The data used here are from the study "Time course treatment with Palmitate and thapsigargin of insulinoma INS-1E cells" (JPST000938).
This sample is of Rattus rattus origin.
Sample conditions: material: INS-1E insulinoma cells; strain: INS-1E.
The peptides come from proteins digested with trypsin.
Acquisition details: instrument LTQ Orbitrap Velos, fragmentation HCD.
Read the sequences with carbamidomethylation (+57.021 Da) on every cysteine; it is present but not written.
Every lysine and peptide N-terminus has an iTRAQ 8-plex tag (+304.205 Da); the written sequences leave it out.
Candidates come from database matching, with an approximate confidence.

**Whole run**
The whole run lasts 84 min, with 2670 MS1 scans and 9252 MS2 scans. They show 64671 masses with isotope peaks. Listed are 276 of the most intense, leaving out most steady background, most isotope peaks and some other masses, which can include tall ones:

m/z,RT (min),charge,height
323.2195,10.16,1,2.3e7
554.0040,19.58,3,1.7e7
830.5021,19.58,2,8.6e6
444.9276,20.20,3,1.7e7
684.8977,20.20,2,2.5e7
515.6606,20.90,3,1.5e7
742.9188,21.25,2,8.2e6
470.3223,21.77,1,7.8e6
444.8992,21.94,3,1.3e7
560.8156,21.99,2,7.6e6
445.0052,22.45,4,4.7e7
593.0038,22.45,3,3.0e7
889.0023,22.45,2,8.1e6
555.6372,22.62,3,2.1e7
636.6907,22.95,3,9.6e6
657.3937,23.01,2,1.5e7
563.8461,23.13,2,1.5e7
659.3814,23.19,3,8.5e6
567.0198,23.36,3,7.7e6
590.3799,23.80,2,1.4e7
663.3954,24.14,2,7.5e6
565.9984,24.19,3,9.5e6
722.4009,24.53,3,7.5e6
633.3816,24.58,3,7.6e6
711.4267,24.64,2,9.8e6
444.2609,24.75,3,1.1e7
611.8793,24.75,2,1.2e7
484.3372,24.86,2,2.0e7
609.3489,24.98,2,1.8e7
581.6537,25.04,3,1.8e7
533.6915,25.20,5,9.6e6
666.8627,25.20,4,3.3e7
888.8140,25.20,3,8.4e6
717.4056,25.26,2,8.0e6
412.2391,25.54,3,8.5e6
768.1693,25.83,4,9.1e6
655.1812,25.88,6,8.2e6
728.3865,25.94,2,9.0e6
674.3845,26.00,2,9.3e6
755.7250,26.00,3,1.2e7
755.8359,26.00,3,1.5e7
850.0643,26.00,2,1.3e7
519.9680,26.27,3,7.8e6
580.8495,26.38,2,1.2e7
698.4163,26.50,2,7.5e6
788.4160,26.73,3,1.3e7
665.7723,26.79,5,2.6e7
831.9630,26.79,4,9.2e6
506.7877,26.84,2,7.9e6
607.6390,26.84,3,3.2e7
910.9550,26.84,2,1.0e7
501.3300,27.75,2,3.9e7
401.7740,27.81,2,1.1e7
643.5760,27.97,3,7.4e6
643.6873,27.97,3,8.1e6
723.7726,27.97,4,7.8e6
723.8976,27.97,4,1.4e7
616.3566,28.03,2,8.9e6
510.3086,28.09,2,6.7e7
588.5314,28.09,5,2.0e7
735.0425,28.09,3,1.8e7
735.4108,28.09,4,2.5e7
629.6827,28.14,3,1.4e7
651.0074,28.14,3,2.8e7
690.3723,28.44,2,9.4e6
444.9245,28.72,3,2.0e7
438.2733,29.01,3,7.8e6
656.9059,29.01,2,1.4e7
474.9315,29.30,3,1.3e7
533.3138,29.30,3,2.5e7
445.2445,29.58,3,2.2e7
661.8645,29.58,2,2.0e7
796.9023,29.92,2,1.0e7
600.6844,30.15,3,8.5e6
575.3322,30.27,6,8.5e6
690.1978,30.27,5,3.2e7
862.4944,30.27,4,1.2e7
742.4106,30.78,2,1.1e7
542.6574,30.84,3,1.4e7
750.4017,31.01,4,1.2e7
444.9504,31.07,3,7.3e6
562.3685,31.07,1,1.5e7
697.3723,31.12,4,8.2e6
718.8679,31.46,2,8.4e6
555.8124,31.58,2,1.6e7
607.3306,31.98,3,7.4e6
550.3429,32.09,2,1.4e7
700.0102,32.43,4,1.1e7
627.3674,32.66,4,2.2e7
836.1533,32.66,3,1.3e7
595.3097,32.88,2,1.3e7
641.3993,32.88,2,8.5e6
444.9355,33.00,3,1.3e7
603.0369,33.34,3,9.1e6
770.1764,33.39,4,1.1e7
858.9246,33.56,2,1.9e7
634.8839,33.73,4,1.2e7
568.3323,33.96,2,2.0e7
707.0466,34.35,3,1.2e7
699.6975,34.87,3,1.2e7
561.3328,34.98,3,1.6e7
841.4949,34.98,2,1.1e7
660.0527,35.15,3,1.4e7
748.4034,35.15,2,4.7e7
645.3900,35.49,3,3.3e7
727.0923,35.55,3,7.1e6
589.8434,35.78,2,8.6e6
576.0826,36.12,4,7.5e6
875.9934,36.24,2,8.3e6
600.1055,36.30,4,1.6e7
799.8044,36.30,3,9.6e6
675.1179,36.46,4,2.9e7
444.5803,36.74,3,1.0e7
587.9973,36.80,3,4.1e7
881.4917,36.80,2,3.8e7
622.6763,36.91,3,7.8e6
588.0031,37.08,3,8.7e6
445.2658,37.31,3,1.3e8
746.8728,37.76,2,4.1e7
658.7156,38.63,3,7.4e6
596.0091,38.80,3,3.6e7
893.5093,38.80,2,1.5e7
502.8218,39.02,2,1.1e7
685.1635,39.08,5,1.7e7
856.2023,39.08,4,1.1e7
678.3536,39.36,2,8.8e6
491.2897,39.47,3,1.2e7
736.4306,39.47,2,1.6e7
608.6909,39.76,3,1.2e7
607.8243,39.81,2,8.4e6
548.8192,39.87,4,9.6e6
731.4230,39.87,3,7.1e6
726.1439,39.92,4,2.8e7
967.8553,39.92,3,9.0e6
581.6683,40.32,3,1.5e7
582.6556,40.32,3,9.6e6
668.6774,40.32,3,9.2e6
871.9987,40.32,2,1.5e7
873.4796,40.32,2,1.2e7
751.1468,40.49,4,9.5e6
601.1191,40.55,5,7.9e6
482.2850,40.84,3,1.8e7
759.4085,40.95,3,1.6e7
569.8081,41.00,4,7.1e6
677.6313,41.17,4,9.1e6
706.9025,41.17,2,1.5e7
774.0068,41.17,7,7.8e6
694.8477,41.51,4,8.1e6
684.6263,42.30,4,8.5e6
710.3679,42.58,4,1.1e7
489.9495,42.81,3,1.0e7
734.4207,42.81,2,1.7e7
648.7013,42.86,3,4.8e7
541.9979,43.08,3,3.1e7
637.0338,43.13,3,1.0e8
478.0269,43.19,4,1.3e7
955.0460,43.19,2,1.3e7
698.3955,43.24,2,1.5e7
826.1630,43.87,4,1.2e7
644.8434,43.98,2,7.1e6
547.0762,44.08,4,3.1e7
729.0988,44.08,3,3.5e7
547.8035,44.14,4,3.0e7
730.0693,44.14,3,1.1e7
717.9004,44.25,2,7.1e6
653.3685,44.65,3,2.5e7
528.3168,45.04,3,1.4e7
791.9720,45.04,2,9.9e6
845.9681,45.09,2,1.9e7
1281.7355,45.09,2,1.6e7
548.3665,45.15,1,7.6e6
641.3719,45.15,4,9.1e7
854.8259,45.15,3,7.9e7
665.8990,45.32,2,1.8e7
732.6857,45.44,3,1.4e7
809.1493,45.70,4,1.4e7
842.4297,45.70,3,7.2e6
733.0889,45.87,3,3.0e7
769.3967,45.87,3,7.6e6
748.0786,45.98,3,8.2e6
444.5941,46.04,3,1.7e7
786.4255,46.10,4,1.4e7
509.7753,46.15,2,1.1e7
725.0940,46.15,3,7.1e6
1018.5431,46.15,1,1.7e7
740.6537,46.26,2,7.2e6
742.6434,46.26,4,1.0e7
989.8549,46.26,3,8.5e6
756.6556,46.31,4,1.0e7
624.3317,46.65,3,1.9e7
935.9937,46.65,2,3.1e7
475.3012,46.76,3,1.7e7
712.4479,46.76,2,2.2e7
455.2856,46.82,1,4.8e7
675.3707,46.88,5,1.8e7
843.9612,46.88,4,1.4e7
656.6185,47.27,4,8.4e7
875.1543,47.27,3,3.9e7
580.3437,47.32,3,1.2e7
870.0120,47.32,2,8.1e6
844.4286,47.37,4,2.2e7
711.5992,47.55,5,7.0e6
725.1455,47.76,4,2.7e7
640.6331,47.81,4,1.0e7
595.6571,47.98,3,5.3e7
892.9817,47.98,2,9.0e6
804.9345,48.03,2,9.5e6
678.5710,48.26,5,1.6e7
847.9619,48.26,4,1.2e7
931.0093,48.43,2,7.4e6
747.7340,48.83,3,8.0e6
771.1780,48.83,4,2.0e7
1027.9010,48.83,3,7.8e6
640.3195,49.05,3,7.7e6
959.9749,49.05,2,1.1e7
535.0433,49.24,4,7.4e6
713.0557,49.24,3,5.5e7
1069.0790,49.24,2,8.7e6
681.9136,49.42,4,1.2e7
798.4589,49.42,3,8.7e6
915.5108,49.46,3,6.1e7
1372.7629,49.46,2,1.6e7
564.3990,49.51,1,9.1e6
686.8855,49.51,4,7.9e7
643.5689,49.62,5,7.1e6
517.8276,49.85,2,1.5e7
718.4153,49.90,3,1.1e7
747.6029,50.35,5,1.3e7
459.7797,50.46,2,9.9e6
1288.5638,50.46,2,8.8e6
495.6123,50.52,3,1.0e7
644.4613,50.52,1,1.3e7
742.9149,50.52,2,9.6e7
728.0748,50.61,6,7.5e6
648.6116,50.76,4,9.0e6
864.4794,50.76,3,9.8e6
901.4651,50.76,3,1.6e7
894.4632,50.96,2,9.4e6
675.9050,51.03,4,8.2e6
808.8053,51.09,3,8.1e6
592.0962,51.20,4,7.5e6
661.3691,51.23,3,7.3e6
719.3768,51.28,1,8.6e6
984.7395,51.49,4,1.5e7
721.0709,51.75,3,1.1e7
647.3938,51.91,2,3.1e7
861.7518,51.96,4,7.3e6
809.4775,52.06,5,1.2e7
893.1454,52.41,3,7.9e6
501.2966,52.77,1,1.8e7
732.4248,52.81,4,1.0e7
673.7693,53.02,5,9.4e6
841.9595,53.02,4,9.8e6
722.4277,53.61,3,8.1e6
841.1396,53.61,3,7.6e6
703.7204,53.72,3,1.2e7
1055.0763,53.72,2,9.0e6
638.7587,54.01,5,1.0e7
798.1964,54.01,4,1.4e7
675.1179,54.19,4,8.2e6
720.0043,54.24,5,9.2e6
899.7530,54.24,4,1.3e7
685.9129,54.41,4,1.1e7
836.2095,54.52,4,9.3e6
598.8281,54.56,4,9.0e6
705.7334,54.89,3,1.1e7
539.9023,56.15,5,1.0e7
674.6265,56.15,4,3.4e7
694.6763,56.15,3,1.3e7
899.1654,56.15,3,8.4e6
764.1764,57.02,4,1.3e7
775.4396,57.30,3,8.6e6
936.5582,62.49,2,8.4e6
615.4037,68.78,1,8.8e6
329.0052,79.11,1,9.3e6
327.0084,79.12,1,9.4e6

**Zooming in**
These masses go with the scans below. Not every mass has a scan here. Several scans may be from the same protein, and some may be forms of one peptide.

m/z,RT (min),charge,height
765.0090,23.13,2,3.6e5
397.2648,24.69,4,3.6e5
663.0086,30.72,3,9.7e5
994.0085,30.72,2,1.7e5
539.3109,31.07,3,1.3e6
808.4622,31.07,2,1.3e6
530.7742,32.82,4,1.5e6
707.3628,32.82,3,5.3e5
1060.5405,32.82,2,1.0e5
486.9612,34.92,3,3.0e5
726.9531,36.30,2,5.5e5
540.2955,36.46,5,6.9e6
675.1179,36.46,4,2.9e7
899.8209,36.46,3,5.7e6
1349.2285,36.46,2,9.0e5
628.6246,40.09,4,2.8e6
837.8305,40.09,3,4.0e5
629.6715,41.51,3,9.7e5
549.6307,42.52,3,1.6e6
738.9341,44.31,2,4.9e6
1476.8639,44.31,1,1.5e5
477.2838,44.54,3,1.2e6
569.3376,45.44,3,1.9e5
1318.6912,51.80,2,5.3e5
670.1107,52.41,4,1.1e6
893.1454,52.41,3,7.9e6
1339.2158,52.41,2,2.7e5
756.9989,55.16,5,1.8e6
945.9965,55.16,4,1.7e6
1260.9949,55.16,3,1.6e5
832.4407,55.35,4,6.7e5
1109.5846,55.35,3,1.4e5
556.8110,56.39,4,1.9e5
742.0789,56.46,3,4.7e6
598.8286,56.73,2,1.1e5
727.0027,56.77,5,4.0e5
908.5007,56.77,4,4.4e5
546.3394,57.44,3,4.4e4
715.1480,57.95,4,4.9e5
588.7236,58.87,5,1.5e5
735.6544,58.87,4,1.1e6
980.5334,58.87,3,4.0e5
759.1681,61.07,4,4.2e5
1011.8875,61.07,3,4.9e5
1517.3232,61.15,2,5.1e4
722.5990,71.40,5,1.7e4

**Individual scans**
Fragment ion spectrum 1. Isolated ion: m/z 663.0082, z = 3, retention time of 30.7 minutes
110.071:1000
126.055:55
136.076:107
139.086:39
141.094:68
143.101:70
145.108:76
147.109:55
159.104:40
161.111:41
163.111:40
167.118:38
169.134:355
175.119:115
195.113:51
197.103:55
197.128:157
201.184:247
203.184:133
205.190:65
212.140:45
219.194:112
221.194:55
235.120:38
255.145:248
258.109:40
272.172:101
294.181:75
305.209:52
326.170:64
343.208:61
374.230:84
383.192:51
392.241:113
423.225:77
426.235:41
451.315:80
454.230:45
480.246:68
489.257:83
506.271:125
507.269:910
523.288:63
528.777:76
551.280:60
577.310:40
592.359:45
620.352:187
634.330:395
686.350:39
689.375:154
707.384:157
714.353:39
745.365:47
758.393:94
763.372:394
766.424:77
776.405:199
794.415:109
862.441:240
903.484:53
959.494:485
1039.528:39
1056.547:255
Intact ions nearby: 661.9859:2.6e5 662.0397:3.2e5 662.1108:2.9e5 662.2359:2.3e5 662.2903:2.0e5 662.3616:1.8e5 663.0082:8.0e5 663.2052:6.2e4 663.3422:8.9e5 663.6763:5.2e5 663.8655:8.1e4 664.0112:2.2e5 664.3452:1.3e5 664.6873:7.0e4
Assigned peaks:
immonium H: 110.071
immonium Y: 136.076
internal PP-CO: 167.118
internal PV-CO: 169.134
y(1): 175.119
internal PP: 195.113
internal PV: 197.128
internal HP: 235.120
y(2)-NH3: 255.145
internal EGA: 258.109
y(2): 272.172
internal PPV: 294.181
whole tag: 305.209
internal PVE: 326.170
y(3): 343.208
internal PVEG: 383.192
b(1): 392.241
internal PPVE: 423.225
internal PVEGA: 454.230
y(9) 2+: 480.246
b(2)-H2O: 489.257
y(4): 506.271
b(2): 507.269
y(10) 2+: 528.777
internal PPVEGA: 551.280
y(5): 577.310
a(3): 592.359
b(3): 620.352
y(6): 634.330
b(4)-H2O: 689.375
b(4): 707.384
y(7)-H2O: 745.365
y(7): 763.372
a(5): 766.424
b(5)-H2O: 776.405
b(5): 794.415
y(8): 862.441
y(9): 959.494
y(10)-NH3: 1039.528
y(10): 1056.547
Call: SDISSHPPVEGAYAPR (prob. 99%)

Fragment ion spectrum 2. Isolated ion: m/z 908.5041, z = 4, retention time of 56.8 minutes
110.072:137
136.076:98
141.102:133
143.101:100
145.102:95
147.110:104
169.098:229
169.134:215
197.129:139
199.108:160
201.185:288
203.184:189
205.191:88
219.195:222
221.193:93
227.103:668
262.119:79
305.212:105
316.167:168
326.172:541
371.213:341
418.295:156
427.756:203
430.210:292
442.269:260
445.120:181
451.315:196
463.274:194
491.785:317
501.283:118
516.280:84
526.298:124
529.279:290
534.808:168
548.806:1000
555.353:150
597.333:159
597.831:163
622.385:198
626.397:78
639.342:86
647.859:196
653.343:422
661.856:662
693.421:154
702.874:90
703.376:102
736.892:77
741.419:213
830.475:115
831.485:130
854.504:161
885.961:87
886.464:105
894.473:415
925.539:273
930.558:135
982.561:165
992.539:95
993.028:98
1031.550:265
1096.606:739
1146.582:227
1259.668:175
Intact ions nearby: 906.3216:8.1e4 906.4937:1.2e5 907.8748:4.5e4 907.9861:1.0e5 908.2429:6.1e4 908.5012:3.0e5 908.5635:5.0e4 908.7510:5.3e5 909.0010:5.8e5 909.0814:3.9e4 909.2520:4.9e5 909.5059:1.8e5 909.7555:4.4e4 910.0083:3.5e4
Assigned peaks:
immonium H: 110.072
internal PA-CO: 141.102
internal PA: 169.098
internal PV-CO: 169.134
internal PV: 197.129
internal PE-CO: 199.108
internal PE: 227.103
internal FN: 262.119
whole tag: 305.212
internal PAF: 316.167
internal PEV: 326.172
b(4) 2+: 371.213
b(5) 2+: 427.756
internal PAFN: 430.210
b(1): 442.269
y(1): 451.315
b(6) 2+: 463.274
b(7) 2+: 491.785
y(8) 2+: 516.280
internal PAFNV: 529.279
b(8) 2+: 548.806
b(2): 555.353
b(9) 2+: 597.333
b(9) 2+ isotope: 597.831
y(3): 622.385
b(3): 626.397
b(10)-NH3 2+: 653.343
b(10) 2+: 661.856
y(4): 693.421
b(11)-NH3 2+: 702.874
b(11)-NH3 2+ isotope: 703.376
y(12) 2+: 736.892
b(4): 741.419
y(5): 830.475
b(5): 854.504
y(15)-NH3 2+: 885.961
y(15)-NH3 2+ isotope: 886.464
y(15) 2+: 894.473
b(6): 925.539
b(7): 982.561
y(17) 2+: 992.539
y(17) 2+ isotope: 993.028
y(8): 1031.550
b(8): 1096.606
y(9): 1146.582
y(10): 1259.668
Call: HIADLAGNPEVILPVPAFNVIN[Deamidated]GGSHAGNK (prob. 99%)

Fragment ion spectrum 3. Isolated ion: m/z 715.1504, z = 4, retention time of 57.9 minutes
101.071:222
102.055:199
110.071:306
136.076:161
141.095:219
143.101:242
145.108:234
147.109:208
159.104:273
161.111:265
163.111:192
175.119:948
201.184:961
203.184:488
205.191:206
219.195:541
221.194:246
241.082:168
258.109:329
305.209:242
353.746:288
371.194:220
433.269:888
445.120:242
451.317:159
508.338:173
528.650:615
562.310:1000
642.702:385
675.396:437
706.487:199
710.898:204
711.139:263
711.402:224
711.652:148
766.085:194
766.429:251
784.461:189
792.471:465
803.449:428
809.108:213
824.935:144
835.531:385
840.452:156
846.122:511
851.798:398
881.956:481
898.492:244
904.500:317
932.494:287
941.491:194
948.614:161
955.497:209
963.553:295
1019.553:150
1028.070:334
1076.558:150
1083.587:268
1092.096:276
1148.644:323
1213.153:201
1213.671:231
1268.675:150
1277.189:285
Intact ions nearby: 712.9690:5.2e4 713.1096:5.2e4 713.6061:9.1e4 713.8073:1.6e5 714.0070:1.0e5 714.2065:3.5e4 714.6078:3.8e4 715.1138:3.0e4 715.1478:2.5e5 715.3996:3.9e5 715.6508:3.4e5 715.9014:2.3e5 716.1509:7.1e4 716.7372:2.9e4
Assigned peaks:
immonium Q: 101.071
immonium E: 102.055
y(1): 175.119
internal QE: 258.109
whole tag: 305.209
y(3) 2+: 353.746
internal ELQ: 371.194
b(1): 433.269
y(10) 3+: 528.650
b(2): 562.310
y(13) 3+: 642.702
b(3): 675.396
y(3): 706.487
prec-NH3 4+: 710.898
prec-NH3 4+ isotope: 711.139
y(16) 3+: 766.085
y(16) 3+ isotope: 766.429
y(10) 2+: 792.471
b(4): 803.449
y(17) 3+: 809.108
b(11) 2+: 824.935
y(4): 835.531
b(12) 2+: 881.956
y(12)-NH3 2+: 898.492
a(5): 904.500
b(5): 932.494
y(5): 948.614
b(13) 2+: 955.497
y(13) 2+: 963.553
y(14)-NH3 2+: 1019.553
y(14) 2+: 1028.070
b(15) 2+: 1076.558
y(15)-NH3 2+: 1083.587
y(15) 2+: 1092.096
y(16) 2+: 1148.644
y(17) 2+: 1213.153
y(17) 2+ isotope: 1213.671
Call: QELQELNDRFANFIEKVR (prob. 99%)

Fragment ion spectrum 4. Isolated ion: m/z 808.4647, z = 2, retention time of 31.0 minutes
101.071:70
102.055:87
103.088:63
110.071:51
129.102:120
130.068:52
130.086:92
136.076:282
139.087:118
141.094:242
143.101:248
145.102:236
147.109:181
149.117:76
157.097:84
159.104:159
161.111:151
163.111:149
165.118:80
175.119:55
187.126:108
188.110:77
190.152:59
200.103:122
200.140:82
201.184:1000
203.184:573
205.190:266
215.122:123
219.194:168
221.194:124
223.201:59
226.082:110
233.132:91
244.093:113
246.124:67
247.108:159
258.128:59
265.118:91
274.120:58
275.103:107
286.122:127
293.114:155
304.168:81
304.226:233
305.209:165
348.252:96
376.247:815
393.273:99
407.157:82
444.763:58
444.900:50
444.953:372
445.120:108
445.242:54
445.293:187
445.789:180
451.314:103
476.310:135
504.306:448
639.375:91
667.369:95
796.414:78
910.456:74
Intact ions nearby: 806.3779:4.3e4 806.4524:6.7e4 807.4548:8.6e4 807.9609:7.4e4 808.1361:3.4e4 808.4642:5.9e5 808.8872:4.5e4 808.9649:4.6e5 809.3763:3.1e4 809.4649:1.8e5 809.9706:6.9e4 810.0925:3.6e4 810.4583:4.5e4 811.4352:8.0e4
Assigned peaks:
immonium Q: 101.071
immonium E: 102.055
immonium Y: 136.076
whole tag: 305.209
a(1): 348.252
b(1): 376.247
internal YEN: 407.157
y(1): 451.314
a(2): 476.310
b(2): 504.306
a(3): 639.375
b(3): 667.369
b(4): 796.414
b(5): 910.456
Call: AQYENIAAK (prob. 99%)

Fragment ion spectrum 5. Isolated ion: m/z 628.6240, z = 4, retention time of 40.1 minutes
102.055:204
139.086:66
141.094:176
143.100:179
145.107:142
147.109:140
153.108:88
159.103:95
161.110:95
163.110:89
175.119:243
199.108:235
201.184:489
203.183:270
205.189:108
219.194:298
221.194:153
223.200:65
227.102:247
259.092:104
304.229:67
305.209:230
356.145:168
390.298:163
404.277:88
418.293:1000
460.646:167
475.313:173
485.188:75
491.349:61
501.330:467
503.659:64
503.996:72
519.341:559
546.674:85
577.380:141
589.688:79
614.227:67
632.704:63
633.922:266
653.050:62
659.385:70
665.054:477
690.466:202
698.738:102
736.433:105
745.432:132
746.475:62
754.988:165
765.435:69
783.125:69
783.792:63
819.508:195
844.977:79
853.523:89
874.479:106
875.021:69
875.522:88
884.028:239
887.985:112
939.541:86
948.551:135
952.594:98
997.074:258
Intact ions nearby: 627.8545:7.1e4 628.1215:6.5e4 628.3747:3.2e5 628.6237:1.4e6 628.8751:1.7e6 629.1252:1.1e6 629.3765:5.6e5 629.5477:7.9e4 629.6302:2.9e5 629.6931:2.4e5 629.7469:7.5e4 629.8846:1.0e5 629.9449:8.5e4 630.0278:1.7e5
Assigned peaks:
immonium E: 102.055
y(1): 175.119
internal TP: 199.108
internal PE: 227.102
internal EE: 259.092
whole tag: 305.209
internal PEE: 356.145
a(1): 390.298
b(1): 418.293
y(6) 3+: 460.646
internal PEEE: 485.188
a(2): 491.349
b(2)-H2O: 501.330
y(7) 3+: 503.659
y(7) 3+ isotope: 503.996
b(2): 519.341
y(8) 3+: 546.674
y(4) 2+: 577.380
y(9) 3+: 589.688
internal PEEEE: 614.227
y(10) 3+: 632.704
y(5) 2+: 633.922
y(11) 3+: 665.054
y(6) 2+: 690.466
y(12) 3+: 698.738
b(4): 745.432
y(7)-NH3 2+: 746.475
y(7) 2+: 754.988
y(8) 2+: 819.508
b(5): 874.479
y(9)-H2O 2+: 875.021
y(9)-NH3 2+: 875.522
y(9) 2+: 884.028
y(10)-H2O 2+: 939.541
y(10) 2+: 948.551
y(11) 2+: 997.074
Call: LTPEEEEILNKKR (prob. 99%)

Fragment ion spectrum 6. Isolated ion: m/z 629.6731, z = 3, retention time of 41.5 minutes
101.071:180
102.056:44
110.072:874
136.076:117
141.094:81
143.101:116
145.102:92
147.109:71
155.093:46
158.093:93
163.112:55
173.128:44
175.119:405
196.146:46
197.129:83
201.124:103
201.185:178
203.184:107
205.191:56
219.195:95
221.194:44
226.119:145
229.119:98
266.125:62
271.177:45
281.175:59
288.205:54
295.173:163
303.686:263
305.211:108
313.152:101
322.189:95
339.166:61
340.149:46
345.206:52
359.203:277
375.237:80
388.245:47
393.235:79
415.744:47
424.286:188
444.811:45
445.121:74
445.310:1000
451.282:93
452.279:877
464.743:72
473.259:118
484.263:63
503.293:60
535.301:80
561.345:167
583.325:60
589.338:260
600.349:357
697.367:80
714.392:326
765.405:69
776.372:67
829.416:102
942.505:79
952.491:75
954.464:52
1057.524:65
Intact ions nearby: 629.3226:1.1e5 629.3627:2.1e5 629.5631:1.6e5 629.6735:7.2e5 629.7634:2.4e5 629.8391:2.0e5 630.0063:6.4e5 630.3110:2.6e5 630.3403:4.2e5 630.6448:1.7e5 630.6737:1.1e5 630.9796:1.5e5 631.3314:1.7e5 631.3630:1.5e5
Assigned peaks:
immonium Q: 101.071
immonium H: 110.072
y(1)-NH3: 158.093
internal SI-CO: 173.128
y(1): 175.119
internal SI: 201.124
internal PQ: 226.119
internal LD: 229.119
internal HQ: 266.125
y(2)-NH3: 271.177
y(2): 288.205
b(2) 2+: 295.173
whole tag: 305.211
internal PQS: 313.152
b(3) 2+: 359.203
y(3): 375.237
b(4) 2+: 415.744
a(1): 424.286
b(1): 452.279
b(5)-NH3 2+: 464.743
b(5) 2+: 473.259
y(4): 503.293
a(2): 561.345
y(5)-NH3: 583.325
b(2): 589.338
y(5): 600.349
y(6)-NH3: 697.367
y(6): 714.392
y(7): 829.416
y(8): 942.505
y(9): 1057.524
Call: FHQLDIDNPQSIR (prob. 99%)

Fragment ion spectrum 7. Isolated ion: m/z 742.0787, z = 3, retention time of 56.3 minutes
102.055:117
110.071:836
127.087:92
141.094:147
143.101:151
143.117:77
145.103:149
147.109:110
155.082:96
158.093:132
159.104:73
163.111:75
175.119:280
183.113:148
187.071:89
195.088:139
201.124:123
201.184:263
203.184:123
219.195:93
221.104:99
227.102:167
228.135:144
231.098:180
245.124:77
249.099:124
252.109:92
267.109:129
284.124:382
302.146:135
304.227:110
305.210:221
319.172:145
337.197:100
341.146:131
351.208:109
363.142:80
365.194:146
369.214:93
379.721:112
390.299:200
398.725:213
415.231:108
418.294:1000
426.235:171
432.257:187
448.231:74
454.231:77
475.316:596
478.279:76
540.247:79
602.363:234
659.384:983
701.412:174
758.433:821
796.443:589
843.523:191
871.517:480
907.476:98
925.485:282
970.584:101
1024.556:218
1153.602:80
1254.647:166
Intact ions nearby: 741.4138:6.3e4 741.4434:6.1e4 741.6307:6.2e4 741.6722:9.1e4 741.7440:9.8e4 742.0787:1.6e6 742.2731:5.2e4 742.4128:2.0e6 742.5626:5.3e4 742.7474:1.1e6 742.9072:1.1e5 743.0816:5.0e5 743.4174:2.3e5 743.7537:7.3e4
Assigned peaks:
immonium E: 102.055
immonium H: 110.071
internal GP-CO: 127.087
internal GP: 155.082
y(1)-NH3: 158.093
y(1): 175.119
internal VT-H2O: 183.113
internal EG: 187.071
internal HG: 195.088
internal VT: 201.124
internal PE: 227.102
internal GGI: 228.135
internal TE: 231.098
y(2)-NH3: 245.124
internal EH-H2O: 249.099
internal HGG: 252.109
internal EH: 267.109
internal GPE: 284.124
y(3)-NH3: 302.146
whole tag: 305.210
y(3): 319.172
internal GPEG: 341.146
internal HGGI: 365.194
a(1): 390.299
y(8) 2+: 398.725
y(4)-NH3: 415.231
b(1): 418.294
y(4): 432.257
b(2): 475.316
y(6): 602.363
y(7): 659.384
b(4): 701.412
b(5): 758.433
y(8): 796.443
a(6): 843.523
b(6): 871.517
y(9)-H2O: 907.476
y(9): 925.485
b(7): 970.584
y(10): 1024.556
y(11): 1153.602
y(12): 1254.647
Call: IGPEGLVTEVEHGGILGSR (prob. 99%)

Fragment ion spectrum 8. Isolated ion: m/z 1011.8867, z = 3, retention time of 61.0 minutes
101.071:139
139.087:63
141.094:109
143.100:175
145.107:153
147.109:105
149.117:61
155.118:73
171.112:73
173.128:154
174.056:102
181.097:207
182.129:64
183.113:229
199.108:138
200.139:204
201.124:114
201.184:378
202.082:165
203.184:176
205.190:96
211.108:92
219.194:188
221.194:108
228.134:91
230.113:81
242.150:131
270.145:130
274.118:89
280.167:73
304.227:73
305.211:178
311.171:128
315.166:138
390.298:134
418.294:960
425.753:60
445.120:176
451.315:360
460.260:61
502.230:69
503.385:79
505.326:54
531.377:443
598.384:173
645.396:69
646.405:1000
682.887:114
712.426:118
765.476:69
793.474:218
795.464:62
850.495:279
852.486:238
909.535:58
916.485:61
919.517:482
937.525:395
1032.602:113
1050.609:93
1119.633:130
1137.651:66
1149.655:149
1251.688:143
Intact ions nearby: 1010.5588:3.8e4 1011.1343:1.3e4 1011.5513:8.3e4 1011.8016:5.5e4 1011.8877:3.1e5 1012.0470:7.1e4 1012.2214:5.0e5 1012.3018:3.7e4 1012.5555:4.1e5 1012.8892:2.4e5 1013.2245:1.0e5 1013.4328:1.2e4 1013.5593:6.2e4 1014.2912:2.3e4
Assigned peaks:
immonium Q: 101.071
internal PT-CO: 171.112
internal SL-CO: 173.128
internal PT-H2O: 181.097
internal SL-H2O: 183.113
internal PT: 199.108
internal NL-CO: 200.139
internal SL: 201.124
internal SN: 202.082
internal NL: 228.134
internal TQ: 230.113
internal LQ: 242.150
whole tag: 305.211
internal LSN: 315.166
a(1): 390.298
b(1): 418.294
y(1): 451.315
internal PTVGM[Oxidation]: 502.230
a(2): 503.385
b(2): 531.377
y(2): 598.384
b(3): 646.405
y(3): 712.426
a(4): 765.476
b(4): 793.474
y(4)-CH4SO: 795.464
b(5): 850.495
y(5)-CH4SO: 852.486
a(6): 909.535
y(5): 916.485
b(6)-H2O: 919.517
b(6): 937.525
b(7)-H2O: 1032.602
b(7): 1050.609
b(8)-H2O: 1119.633
b(8): 1137.651
y(8)-CH4SO: 1149.655
b(9): 1251.688
Call: LLDFGSLSNLQVTQPTVGM[Oxidation]NFK (prob. 99%)

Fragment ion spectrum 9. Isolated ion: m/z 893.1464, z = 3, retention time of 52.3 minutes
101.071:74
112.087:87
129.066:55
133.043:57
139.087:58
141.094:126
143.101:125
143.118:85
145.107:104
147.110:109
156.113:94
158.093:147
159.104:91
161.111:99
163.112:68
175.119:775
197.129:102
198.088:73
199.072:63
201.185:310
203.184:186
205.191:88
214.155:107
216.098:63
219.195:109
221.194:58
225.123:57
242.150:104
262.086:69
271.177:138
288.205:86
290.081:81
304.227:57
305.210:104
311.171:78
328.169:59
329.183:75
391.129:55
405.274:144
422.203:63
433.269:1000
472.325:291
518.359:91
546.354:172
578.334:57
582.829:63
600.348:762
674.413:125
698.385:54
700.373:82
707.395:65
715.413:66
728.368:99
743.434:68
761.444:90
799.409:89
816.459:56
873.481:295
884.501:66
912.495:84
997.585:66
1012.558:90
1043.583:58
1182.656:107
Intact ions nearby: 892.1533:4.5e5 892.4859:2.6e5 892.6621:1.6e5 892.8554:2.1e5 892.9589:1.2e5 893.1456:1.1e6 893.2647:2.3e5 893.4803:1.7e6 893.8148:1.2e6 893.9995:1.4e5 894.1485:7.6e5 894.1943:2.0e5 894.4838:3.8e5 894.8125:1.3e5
Assigned peaks:
immonium Q: 101.071
immonium R-NH3: 112.087
immonium C(cam): 133.043
y(1)-NH3: 158.093
y(1): 175.119
internal QS-H2O: 198.088
internal IQ-CO: 214.155
internal QS: 216.098
internal IQ: 242.150
internal TC: 262.086
y(2)-NH3: 271.177
y(2): 288.205
internal CE: 290.081
whole tag: 305.210
internal IQS-H2O: 311.171
internal IQS: 329.183
internal TCE: 391.129
a(1): 405.274
b(1): 433.269
y(4): 472.325
a(2): 518.359
b(2): 546.354
y(11) 2+: 600.348
b(3): 674.413
y(6)-NH3: 698.385
y(13) 2+: 707.395
y(6): 715.413
b(4)-H2O: 743.434
b(4): 761.444
y(7): 816.459
y(8): 873.481
y(9)-NH3: 1012.558
y(11)-NH3: 1182.656
Call: QIQSLTCEVDGLRGTNEALLR (prob. 99%)

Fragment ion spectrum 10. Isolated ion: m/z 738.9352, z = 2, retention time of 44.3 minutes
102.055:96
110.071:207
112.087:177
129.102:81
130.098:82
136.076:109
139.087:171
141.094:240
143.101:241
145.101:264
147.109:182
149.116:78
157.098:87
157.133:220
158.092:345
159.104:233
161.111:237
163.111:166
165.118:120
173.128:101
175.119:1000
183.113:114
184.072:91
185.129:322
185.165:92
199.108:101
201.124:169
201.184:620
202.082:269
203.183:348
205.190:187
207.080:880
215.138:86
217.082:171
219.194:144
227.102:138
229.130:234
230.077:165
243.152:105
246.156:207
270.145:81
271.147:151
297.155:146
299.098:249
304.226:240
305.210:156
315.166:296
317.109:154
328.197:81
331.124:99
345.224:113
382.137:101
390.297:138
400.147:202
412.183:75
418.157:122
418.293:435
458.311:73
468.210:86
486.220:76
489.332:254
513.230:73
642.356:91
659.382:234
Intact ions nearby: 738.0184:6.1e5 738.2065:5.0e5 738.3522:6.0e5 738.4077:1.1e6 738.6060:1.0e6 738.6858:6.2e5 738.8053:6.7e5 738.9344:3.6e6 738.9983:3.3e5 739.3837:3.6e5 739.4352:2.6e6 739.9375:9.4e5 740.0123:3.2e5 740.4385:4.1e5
Assigned peaks:
immonium R-NH3: 112.087
y(1)-NH3: 158.092
y(1): 175.119
y(2)-NH3: 229.130
y(2): 246.156
internal NSL-H2O: 297.155
internal DNS-H2O: 299.098
whole tag: 305.210
internal NSL: 315.166
internal DNS: 317.109
y(3)-NH3: 328.197
internal TDN: 331.124
y(3): 345.224
a(1): 390.297
internal TDNS: 418.157
b(1): 418.293
y(4): 458.311
b(2): 489.332
y(6)-NH3: 642.356
y(6): 659.382
Call: IALTDNSLVAR (prob. 99%)

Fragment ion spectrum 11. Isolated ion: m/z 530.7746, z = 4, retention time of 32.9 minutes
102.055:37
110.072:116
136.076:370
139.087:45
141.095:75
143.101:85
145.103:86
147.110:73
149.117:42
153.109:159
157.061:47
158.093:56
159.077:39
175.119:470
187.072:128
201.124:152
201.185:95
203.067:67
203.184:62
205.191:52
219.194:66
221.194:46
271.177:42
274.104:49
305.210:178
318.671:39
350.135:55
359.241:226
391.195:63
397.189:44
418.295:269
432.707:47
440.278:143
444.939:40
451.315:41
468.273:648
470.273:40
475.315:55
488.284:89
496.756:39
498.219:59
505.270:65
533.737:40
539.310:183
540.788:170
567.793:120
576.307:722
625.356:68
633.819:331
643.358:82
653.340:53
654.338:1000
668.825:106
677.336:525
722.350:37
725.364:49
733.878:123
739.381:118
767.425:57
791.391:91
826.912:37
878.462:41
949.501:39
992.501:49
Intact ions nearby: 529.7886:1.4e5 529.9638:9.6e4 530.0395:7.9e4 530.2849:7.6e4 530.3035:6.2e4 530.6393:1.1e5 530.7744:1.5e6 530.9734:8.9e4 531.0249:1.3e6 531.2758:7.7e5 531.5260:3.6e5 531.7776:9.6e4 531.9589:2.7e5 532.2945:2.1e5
Assigned peaks:
immonium E: 102.055
immonium H: 110.072
immonium Y: 136.076
y(1)-NH3: 158.093
internal AD-CO: 159.077
y(1): 175.119
internal AD: 187.072
internal LS: 201.124
internal SD: 203.067
y(2)-NH3: 271.177
internal SDA: 274.104
whole tag: 305.210
y(3): 359.241
a(1): 440.278
b(1): 468.273
y(4)-H2O: 470.273
y(4): 488.284
y(8)-NH3 2+: 496.756
y(8) 2+: 505.270
b(2): 539.310
y(9) 2+: 540.788
y(10)-NH3 2+: 567.793
y(10) 2+: 576.307
y(11) 2+: 633.819
b(3): 654.338
y(12)-NH3 2+: 668.825
y(12) 2+: 677.336
y(13)-NH3 2+: 725.364
y(13) 2+: 733.878
y(6): 739.381
b(4): 767.425
y(14) 2+: 791.391
y(15) 2+: 826.912
y(7)-NH3: 878.462
y(8)-NH3: 992.501
Call: YADLSDAANRNHEALR (prob. 99%)

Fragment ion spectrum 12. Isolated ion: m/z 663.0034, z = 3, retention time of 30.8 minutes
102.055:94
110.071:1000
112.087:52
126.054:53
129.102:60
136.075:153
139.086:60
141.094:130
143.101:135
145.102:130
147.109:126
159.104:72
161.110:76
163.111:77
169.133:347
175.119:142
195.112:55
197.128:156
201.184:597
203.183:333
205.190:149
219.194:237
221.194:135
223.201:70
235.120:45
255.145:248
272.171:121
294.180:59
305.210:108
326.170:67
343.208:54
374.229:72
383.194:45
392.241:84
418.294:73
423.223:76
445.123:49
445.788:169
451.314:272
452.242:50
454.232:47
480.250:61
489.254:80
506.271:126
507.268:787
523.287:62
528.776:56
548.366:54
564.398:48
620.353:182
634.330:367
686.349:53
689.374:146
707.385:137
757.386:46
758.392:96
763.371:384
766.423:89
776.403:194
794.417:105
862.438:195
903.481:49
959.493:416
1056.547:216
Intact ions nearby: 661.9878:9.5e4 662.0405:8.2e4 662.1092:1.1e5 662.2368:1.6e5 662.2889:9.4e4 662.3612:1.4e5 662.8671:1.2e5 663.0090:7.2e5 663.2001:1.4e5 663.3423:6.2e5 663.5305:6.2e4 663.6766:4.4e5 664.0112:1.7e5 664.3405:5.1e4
Same precursor as scan 1 and at about the same time. Shared peaks include that scan's y(4), y(6), y(7), y(8), y(9), y(9) 2+, y(10) and y(10) 2+.
Assigned peaks:
immonium E: 102.055
immonium H: 110.071
immonium R-NH3: 112.087
immonium Y: 136.075
internal PV-CO: 169.133
y(1): 175.119
internal PP: 195.112
internal PV: 197.128
internal HP: 235.120
y(2)-NH3: 255.145
y(2): 272.171
internal PPV: 294.180
whole tag: 305.210
internal PVE: 326.170
y(3): 343.208
internal PVEG: 383.194
b(1): 392.241
internal PPVE: 423.223
internal PVEGA: 454.232
y(9) 2+: 480.250
y(4): 506.271
b(2): 507.268
y(10) 2+: 528.776
b(3): 620.353
y(6): 634.330
b(4)-H2O: 689.374
b(4): 707.385
y(7): 763.371
a(5): 766.423
b(5)-H2O: 776.403
b(5): 794.417
y(8): 862.438
y(9): 959.493
y(10): 1056.547
Call: SDISSHPPVEGAYAPR (prob. 90%)

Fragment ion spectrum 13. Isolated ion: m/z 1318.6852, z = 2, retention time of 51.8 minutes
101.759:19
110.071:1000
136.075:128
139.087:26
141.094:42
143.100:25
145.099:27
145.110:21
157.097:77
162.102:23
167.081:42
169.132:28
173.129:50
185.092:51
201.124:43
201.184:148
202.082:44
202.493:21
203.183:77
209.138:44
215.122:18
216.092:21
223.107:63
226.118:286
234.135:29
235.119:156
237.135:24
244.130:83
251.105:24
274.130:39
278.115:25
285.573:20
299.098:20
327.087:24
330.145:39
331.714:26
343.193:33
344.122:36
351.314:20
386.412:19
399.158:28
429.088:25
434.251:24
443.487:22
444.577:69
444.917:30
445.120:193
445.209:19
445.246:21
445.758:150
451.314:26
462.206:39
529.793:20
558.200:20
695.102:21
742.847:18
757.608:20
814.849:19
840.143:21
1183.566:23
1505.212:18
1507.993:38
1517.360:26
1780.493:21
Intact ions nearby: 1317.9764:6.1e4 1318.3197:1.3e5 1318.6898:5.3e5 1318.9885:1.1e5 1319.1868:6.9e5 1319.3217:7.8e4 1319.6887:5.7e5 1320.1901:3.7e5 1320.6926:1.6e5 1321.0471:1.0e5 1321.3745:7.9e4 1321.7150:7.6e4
Assigned peaks: none
Call: not identified

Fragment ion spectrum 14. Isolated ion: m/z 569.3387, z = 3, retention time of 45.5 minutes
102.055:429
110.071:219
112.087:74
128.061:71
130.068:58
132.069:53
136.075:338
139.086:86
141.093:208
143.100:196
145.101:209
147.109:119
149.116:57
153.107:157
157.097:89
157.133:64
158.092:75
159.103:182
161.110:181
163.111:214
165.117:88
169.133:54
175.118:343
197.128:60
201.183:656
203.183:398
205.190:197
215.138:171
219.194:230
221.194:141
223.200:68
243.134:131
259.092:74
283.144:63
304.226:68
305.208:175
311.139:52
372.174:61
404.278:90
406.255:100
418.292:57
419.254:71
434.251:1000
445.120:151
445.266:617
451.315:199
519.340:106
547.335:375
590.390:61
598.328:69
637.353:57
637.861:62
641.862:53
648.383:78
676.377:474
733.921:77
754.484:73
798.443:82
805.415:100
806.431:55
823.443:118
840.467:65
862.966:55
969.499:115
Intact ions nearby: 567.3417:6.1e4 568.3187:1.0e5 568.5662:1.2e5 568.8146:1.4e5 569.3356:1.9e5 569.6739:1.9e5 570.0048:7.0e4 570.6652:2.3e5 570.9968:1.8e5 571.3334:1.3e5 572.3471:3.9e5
Assigned peaks:
immonium E: 102.055
immonium R-NH3: 112.087
immonium Y: 136.075
whole tag: 305.208
a(1): 406.255
b(1): 434.251
y(1): 451.315
a(2): 519.340
b(2): 547.335
y(2)-NH3: 590.390
a(3): 648.383
b(3): 676.377
b(4): 823.443
Call: ELEFYLRK (prob. 99%)

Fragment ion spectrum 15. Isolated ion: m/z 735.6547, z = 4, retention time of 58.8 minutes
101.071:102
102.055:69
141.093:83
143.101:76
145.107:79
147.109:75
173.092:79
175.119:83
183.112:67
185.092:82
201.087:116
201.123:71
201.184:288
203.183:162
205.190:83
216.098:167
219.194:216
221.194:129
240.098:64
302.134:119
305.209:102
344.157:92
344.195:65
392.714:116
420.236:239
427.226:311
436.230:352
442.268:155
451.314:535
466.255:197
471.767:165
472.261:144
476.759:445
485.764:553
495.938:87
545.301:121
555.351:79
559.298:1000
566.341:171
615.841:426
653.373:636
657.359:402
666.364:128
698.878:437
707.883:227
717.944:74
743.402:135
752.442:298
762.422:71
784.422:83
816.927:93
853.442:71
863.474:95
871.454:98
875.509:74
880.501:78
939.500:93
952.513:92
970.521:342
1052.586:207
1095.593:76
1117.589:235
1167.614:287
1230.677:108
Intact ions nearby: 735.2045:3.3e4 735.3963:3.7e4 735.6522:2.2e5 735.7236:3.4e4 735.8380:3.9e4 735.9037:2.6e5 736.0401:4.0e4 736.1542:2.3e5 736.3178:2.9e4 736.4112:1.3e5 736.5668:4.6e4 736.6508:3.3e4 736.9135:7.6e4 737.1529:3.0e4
Assigned peaks:
immonium Q: 101.071
immonium E: 102.055
internal TA: 173.092
internal IS-H2O: 183.112
internal AE: 201.087
internal IS: 201.123
internal SQ: 216.098
internal DSV: 302.134
whole tag: 305.209
internal SQQ: 344.157
b(4) 2+: 392.714
b(5)-H2O 2+: 427.226
b(5) 2+: 436.230
b(1): 442.268
y(1): 451.314
b(6)-H2O 2+: 476.759
b(6) 2+: 485.764
b(2): 555.351
b(7) 2+: 559.298
y(2): 566.341
b(8) 2+: 615.841
y(3): 653.373
b(9)-H2O 2+: 657.359
b(9) 2+: 666.364
b(10)-H2O 2+: 707.883
b(11)-H2O 2+: 743.402
y(4): 752.442
b(4): 784.422
b(12) 2+: 816.927
b(5)-H2O: 853.442
y(5)-NH3: 863.474
b(5): 871.454
y(5): 880.501
b(6)-H2O: 952.513
b(6): 970.521
y(7): 1095.593
b(7): 1117.589
b(8): 1230.677
Call: HINDSVFLTTAEVISQQVSDK (prob. 99%)

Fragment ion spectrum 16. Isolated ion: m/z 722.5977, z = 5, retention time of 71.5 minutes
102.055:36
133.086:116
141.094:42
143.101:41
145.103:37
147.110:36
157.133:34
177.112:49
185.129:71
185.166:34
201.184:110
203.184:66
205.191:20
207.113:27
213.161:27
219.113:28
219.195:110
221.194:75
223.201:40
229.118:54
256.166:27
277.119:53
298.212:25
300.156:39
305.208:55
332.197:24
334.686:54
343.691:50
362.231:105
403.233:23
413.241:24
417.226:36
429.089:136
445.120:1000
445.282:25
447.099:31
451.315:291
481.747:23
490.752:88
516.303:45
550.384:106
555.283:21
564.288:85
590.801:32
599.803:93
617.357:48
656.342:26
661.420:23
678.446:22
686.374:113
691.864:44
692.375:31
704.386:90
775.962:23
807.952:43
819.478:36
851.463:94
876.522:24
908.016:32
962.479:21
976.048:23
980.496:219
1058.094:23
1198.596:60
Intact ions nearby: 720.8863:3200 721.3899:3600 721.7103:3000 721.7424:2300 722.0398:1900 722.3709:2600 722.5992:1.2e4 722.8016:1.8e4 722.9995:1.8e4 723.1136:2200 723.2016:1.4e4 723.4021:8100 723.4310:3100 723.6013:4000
Assigned peaks:
immonium E: 102.055
internal ALA: 256.166
internal LAI: 298.212
internal VEA: 300.156
whole tag: 305.208
internal FAL: 332.197
b(1): 362.231
internal FALA: 403.233
internal AIVE: 413.241
y(1): 451.315
b(3): 516.303
y(2): 550.384
b(4): 617.357
y(3)-NH3: 661.420
y(3): 678.446
b(5)-H2O: 686.374
b(5): 704.386
y(9)-CH4SO 2+: 775.962
y(9) 2+: 807.952
b(6): 851.463
y(11) 2+: 908.016
b(7)-H2O: 962.479
b(7): 980.496
b(9): 1198.596
Call: GPGTSFEFALAIVEALSGKDM[Oxidation]ANQVK (prob. 90%)

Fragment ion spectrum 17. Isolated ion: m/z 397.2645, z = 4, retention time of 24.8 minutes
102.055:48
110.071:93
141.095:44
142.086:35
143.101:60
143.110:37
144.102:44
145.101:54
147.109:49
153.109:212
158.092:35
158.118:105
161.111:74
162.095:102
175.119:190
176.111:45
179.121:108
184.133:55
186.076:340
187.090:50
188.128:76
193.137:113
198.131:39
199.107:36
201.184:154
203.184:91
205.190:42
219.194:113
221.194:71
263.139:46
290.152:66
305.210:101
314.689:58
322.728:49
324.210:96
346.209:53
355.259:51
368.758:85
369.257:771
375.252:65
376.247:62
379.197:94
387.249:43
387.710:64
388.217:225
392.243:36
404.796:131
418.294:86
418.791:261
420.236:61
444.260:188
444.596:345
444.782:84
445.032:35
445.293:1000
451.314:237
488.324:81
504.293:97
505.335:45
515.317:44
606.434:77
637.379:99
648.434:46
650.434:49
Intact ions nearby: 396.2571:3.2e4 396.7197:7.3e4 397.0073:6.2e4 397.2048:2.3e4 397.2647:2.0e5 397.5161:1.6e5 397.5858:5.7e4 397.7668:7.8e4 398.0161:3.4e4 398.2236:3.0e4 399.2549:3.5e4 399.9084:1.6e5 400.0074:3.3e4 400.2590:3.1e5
Assigned peaks: none
Call: no peptide assigned

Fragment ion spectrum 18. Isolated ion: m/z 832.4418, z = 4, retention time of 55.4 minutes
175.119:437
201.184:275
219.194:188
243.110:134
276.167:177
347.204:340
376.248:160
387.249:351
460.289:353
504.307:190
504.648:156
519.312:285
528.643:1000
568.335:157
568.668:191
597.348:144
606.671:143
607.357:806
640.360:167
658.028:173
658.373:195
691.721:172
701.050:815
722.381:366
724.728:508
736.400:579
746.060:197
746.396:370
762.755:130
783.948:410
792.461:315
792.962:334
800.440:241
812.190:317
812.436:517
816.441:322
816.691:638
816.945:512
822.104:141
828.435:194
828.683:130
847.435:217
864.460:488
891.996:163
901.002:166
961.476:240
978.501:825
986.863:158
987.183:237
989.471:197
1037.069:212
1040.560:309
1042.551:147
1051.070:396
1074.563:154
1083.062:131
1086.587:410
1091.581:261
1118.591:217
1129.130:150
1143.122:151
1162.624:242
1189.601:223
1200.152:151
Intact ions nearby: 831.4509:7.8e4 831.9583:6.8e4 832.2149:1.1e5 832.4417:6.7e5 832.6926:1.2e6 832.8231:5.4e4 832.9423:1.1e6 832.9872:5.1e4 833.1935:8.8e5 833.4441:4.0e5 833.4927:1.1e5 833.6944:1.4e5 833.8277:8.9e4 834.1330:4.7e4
Assigned peaks:
y(1): 175.119
internal NQ: 243.110
y(2): 276.167
y(3): 347.204
b(1): 376.248
b(5) 2+: 387.249
y(4): 460.289
b(3): 504.307
b(12) 3+: 528.643
b(14) 3+: 606.671
y(5): 607.357
b(17) 3+: 722.381
y(6): 736.400
b(18) 3+: 746.060
b(18) 3+ isotope: 746.396
b(12)-NH3 2+: 783.948
b(12) 2+: 792.461
b(12) 2+ isotope: 792.962
prec-CH4SO 4+: 816.441
prec-CH4SO 4+ isotope: 816.691
prec-CH4SO 4+ 2nd isotope: 816.945
y(7)-NH3: 847.435
y(7): 864.460
b(14)-NH3 2+: 901.002
y(8)-NH3: 961.476
y(8): 978.501
y(9)-NH3: 1074.563
b(17) 2+: 1083.062
y(9): 1091.581
b(18) 2+: 1118.591
y(10): 1162.624
Call: AGALRLPSERLDFSM[Oxidation]AEALNQEFLATR (prob. 99%)

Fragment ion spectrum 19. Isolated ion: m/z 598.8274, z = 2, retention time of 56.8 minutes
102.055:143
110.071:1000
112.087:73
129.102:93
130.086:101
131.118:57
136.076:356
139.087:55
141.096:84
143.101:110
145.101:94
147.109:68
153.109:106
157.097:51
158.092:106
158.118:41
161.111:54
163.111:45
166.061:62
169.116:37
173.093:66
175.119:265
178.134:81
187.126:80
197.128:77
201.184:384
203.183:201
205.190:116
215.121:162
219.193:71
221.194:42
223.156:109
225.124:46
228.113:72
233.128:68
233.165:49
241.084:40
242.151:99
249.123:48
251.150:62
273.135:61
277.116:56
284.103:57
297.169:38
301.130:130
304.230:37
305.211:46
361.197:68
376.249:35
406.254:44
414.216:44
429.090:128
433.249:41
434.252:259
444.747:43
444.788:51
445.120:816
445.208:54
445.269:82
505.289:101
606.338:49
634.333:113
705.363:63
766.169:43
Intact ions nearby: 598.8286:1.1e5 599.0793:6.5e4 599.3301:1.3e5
Assigned peaks: none
Call: no peptide assigned

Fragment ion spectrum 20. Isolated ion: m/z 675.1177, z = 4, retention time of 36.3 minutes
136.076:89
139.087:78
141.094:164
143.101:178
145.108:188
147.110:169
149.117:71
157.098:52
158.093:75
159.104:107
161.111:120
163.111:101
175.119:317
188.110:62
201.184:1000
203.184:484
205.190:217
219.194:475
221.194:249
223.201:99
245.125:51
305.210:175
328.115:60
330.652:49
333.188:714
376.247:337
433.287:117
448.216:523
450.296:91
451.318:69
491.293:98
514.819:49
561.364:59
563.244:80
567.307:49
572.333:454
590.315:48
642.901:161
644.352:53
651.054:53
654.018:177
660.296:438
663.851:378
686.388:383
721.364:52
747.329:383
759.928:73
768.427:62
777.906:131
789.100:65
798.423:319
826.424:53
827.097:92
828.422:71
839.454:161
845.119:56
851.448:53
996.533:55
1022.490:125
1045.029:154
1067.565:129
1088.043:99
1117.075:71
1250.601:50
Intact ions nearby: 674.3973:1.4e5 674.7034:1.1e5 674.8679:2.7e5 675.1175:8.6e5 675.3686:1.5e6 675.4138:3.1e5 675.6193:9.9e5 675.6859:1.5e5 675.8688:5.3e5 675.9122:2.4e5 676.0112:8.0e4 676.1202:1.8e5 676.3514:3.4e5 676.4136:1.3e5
Assigned peaks:
immonium Y: 136.076
y(1)-NH3: 158.093
y(1): 175.119
y(2)-NH3: 245.125
whole tag: 305.210
internal PDD: 328.115
y(6) 2+: 330.652
y(3): 333.188
b(1): 376.247
y(4): 448.216
b(4) 2+: 514.819
y(5): 563.244
b(5) 2+: 572.333
y(8) 2+: 590.315
b(9) 3+: 651.054
y(6): 660.296
y(9) 2+: 663.851
b(7) 2+: 686.388
y(10) 2+: 721.364
y(7): 747.329
b(8) 2+: 759.928
internal GKYD: 768.427
y(11) 2+: 777.906
b(13) 3+: 789.100
y(12)-H2O 2+: 826.424
Call: AGKYDLDFKSPDDASR (prob. 99%)

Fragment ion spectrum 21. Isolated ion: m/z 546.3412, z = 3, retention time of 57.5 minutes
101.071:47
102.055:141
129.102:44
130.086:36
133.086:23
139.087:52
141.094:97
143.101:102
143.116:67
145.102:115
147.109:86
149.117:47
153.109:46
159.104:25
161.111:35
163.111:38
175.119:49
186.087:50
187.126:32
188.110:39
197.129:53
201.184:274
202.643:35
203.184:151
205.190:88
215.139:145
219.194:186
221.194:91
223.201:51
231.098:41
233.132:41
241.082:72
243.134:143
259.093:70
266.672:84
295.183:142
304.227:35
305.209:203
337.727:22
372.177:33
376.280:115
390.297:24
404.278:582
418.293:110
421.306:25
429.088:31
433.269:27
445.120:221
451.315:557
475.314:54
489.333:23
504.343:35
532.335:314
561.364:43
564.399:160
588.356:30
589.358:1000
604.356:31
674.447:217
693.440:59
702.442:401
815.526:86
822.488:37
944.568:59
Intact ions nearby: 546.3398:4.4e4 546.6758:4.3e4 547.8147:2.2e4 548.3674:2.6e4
Assigned peaks:
immonium Q: 101.071
immonium E: 102.055
internal QG: 186.087
internal LE-CO: 215.139
internal EE-CO: 231.098
internal EE-H2O: 241.082
internal LE: 243.134
internal EE: 259.093
whole tag: 305.209
internal LEE: 372.177
a(1): 376.280
b(1): 404.278
y(1): 451.315
a(2): 504.343
b(2): 532.335
a(3): 561.364
y(2): 564.399
b(3): 589.358
a(4): 674.447
y(3): 693.440
b(4): 702.442
b(5): 815.526
y(4): 822.488
b(6): 944.568
Call: VQGILEELK (prob. 99%)

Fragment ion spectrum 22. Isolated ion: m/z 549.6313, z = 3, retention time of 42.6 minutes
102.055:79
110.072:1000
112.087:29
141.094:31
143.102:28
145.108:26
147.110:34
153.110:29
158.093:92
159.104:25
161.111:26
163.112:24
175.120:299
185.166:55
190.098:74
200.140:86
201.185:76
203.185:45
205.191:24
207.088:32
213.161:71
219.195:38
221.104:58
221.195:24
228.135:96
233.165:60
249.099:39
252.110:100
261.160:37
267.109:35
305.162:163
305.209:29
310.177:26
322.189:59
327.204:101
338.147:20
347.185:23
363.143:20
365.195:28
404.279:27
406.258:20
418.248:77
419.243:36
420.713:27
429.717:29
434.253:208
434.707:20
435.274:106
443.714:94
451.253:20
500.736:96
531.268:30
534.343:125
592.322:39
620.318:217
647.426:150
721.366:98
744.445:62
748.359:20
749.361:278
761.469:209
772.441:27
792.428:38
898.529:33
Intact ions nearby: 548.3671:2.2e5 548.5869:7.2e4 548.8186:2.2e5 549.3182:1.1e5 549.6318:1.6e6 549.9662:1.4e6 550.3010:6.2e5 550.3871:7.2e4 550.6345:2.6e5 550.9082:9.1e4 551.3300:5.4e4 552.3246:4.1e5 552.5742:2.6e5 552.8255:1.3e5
Assigned peaks:
immonium E: 102.055
immonium H: 110.072
immonium R-NH3: 112.087
y(1)-NH3: 158.093
y(1): 175.120
internal LV-CO: 185.166
internal NL-CO: 200.140
internal LV: 213.161
internal NL: 228.135
internal LF-CO: 233.165
internal EH-H2O: 249.099
internal HN: 252.110
internal LF: 261.160
internal EH: 267.109
y(2)-NH3: 305.162
whole tag: 305.209
y(2): 322.189
internal NLV: 327.204
internal AEH: 338.147
internal HNL: 365.195
a(1): 406.258
y(3)-NH3: 418.248
b(1): 434.253
b(5)-H2O 2+: 434.707
y(3): 435.274
b(5) 2+: 443.714
b(6) 2+: 500.736
b(2)-H2O: 531.268
y(4): 534.343
a(3): 592.322
b(3): 620.318
y(5): 647.426
a(4): 721.366
y(6)-NH3: 744.445
b(4): 749.361
y(6): 761.469
y(7): 898.529
Call: EDAEHNLVLFR (prob. 99%)

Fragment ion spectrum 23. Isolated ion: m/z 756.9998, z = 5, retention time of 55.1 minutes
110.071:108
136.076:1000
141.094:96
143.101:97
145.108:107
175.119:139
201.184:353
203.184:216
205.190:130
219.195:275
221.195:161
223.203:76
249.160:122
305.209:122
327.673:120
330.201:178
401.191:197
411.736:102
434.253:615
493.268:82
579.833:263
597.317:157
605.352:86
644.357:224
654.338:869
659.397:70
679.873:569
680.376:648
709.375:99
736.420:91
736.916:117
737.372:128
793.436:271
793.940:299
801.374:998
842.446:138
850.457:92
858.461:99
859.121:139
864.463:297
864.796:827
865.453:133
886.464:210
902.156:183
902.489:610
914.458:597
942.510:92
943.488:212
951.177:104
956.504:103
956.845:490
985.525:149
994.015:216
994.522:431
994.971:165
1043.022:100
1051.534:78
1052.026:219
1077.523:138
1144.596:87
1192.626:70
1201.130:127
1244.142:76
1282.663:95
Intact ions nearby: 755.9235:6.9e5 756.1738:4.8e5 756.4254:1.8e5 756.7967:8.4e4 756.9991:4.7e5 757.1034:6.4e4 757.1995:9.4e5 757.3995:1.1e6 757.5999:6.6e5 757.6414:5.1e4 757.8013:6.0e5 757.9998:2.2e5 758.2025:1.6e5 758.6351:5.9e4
Assigned peaks:
immonium Y: 136.076
y(1): 175.119
whole tag: 305.209
y(6) 2+: 330.201
b(1): 434.253
y(11) 2+: 579.833
b(2): 597.317
internal GKD: 605.352
y(12) 2+: 644.357
b(3): 654.338
y(6): 659.397
y(13) 2+: 679.873
y(13) 2+ isotope: 680.376
y(14) 2+: 736.420
y(14) 2+ isotope: 736.916
b(4)-CH4SO: 737.372
y(15) 2+: 793.436
y(15) 2+ isotope: 793.940
b(4): 801.374
y(8)-NH3: 842.446
b(5)-CH4SO: 850.457
y(22) 3+: 864.463
y(22) 3+ isotope: 864.796
y(17) 2+: 886.464
y(23) 3+: 902.156
b(5): 914.458
y(18) 2+: 943.488
y(24) 3+: 956.504
y(19) 2+: 994.015
y(19) 2+ isotope: 994.522
y(20)-NH3 2+: 1043.022
y(20) 2+: 1051.534
b(6): 1077.523
Call: EYGM[Oxidation]IYLGKDTNGENIAESLVAEGLASRR (prob. 99%)

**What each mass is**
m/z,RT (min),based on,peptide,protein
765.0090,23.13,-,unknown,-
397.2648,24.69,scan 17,unknown,-
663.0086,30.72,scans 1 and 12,SDISSHPPVEGAYAPR,Snd1
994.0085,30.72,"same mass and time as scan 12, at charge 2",SDISSHPPVEGAYAPR,Snd1
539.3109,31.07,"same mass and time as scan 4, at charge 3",AQYENIAAK,Prph
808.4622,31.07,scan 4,AQYENIAAK,Prph
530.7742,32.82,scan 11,YADLSDAANRNHEALR,Prph
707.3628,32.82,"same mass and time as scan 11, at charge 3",YADLSDAANRNHEALR,Prph
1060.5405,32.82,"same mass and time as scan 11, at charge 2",YADLSDAANRNHEALR,Prph
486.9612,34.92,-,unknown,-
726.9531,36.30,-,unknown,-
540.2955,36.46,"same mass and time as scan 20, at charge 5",AGKYDLDFKSPDDASR,Eno1
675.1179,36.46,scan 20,AGKYDLDFKSPDDASR,Eno1
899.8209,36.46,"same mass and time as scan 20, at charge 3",AGKYDLDFKSPDDASR,Eno1
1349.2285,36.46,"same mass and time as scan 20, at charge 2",AGKYDLDFKSPDDASR,Eno1
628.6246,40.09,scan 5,LTPEEEEILNKKR,Rps8
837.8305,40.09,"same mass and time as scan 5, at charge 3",LTPEEEEILNKKR,Rps8
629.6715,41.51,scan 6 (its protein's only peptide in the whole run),FHQLDIDNPQSIR,Cbr3 (or a close relative) (rests on one peptide)
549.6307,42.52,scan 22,EDAEHNLVLFR,Prph
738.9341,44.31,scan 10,IALTDNSLVAR,Rpl7
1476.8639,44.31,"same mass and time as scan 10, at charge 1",IALTDNSLVAR,Rpl7
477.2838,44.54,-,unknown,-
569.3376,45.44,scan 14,ELEFYLRK,Rps8
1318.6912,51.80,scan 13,unknown,-
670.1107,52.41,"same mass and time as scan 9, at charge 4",QIQSLTCEVDGLRGTNEALLR,Prph
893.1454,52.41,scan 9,QIQSLTCEVDGLRGTNEALLR,Prph
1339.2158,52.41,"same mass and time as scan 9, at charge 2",QIQSLTCEVDGLRGTNEALLR,Prph
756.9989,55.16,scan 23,EYGM[Oxidation]IYLGKDTNGENIAESLVAEGLASRR,Snd1
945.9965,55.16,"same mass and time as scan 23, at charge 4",EYGM[Oxidation]IYLGKDTNGENIAESLVAEGLASRR,Snd1
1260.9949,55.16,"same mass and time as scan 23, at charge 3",EYGM[Oxidation]IYLGKDTNGENIAESLVAEGLASRR,Snd1
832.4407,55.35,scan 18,AGALRLPSERLDFSM[Oxidation]AEALNQEFLATR,Prph
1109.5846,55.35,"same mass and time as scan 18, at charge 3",AGALRLPSERLDFSM[Oxidation]AEALNQEFLATR,Prph
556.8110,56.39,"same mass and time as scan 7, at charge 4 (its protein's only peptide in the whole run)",IGPEGLVTEVEHGGILGSR,Pklr (rests on one peptide)
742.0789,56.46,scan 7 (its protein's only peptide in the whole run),IGPEGLVTEVEHGGILGSR,Pklr (rests on one peptide)
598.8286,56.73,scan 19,unknown,-
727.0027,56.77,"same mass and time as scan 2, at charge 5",HIADLAGNPEVILPVPAFNVIN[Deamidated]GGSHAGNK,Eno1
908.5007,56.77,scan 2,HIADLAGNPEVILPVPAFNVIN[Deamidated]GGSHAGNK,Eno1
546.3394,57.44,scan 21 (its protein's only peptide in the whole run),VQGILEELK,Las1l (rests on one peptide)
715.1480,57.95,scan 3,QELQELNDRFANFIEKVR,Prph
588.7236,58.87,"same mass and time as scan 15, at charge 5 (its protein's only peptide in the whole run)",HINDSVFLTTAEVISQQVSDK,Me1 (rests on one peptide)
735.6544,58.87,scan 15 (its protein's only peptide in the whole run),HINDSVFLTTAEVISQQVSDK,Me1 (rests on one peptide)
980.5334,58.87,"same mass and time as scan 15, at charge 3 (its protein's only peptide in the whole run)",HINDSVFLTTAEVISQQVSDK,Me1 (rests on one peptide)
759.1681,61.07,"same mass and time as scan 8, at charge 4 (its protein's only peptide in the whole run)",LLDFGSLSNLQVTQPTVGM[Oxidation]NFK,Rps17 (rests on one peptide)
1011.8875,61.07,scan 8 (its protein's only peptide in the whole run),LLDFGSLSNLQVTQPTVGM[Oxidation]NFK,Rps17 (rests on one peptide)
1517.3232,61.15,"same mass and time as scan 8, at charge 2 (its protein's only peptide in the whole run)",LLDFGSLSNLQVTQPTVGM[Oxidation]NFK,Rps17 (rests on one peptide)
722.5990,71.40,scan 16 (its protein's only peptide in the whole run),GPGTSFEFALAIVEALSGKDM[Oxidation]ANQVK,Park7 (rests on one peptide)

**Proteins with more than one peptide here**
- Scans 1, 12 and 23: 2 peptides of Staphylococcal nuclease domain-containing protein 1 (Snd1, Q66X93, Rattus norvegicus). These scans cover residues 107-135 and 715-730 of its 909 residues.
- Scans 2 and 20: 2 peptides of Alpha-enolase (Eno1, P04764, Rattus norvegicus). These scans cover residues 133-162 and 254-269 of its 434 residues.
- Scans 3, 4, 9, 11, 18 and 22: 6 peptides of Peripherin (Prph, P21807, Rattus norvegicus). These scans cover residues 65-91, 96-113, 188-198, 267-275, 288-303 and 315-335 of its 468 residues.
- Scans 5 and 14: 2 peptides of Small ribosomal subunit protein eS8 (Rps8, P62243, Rattus norvegicus). These scans cover residues 129-141 and 194-201 of its 208 residues.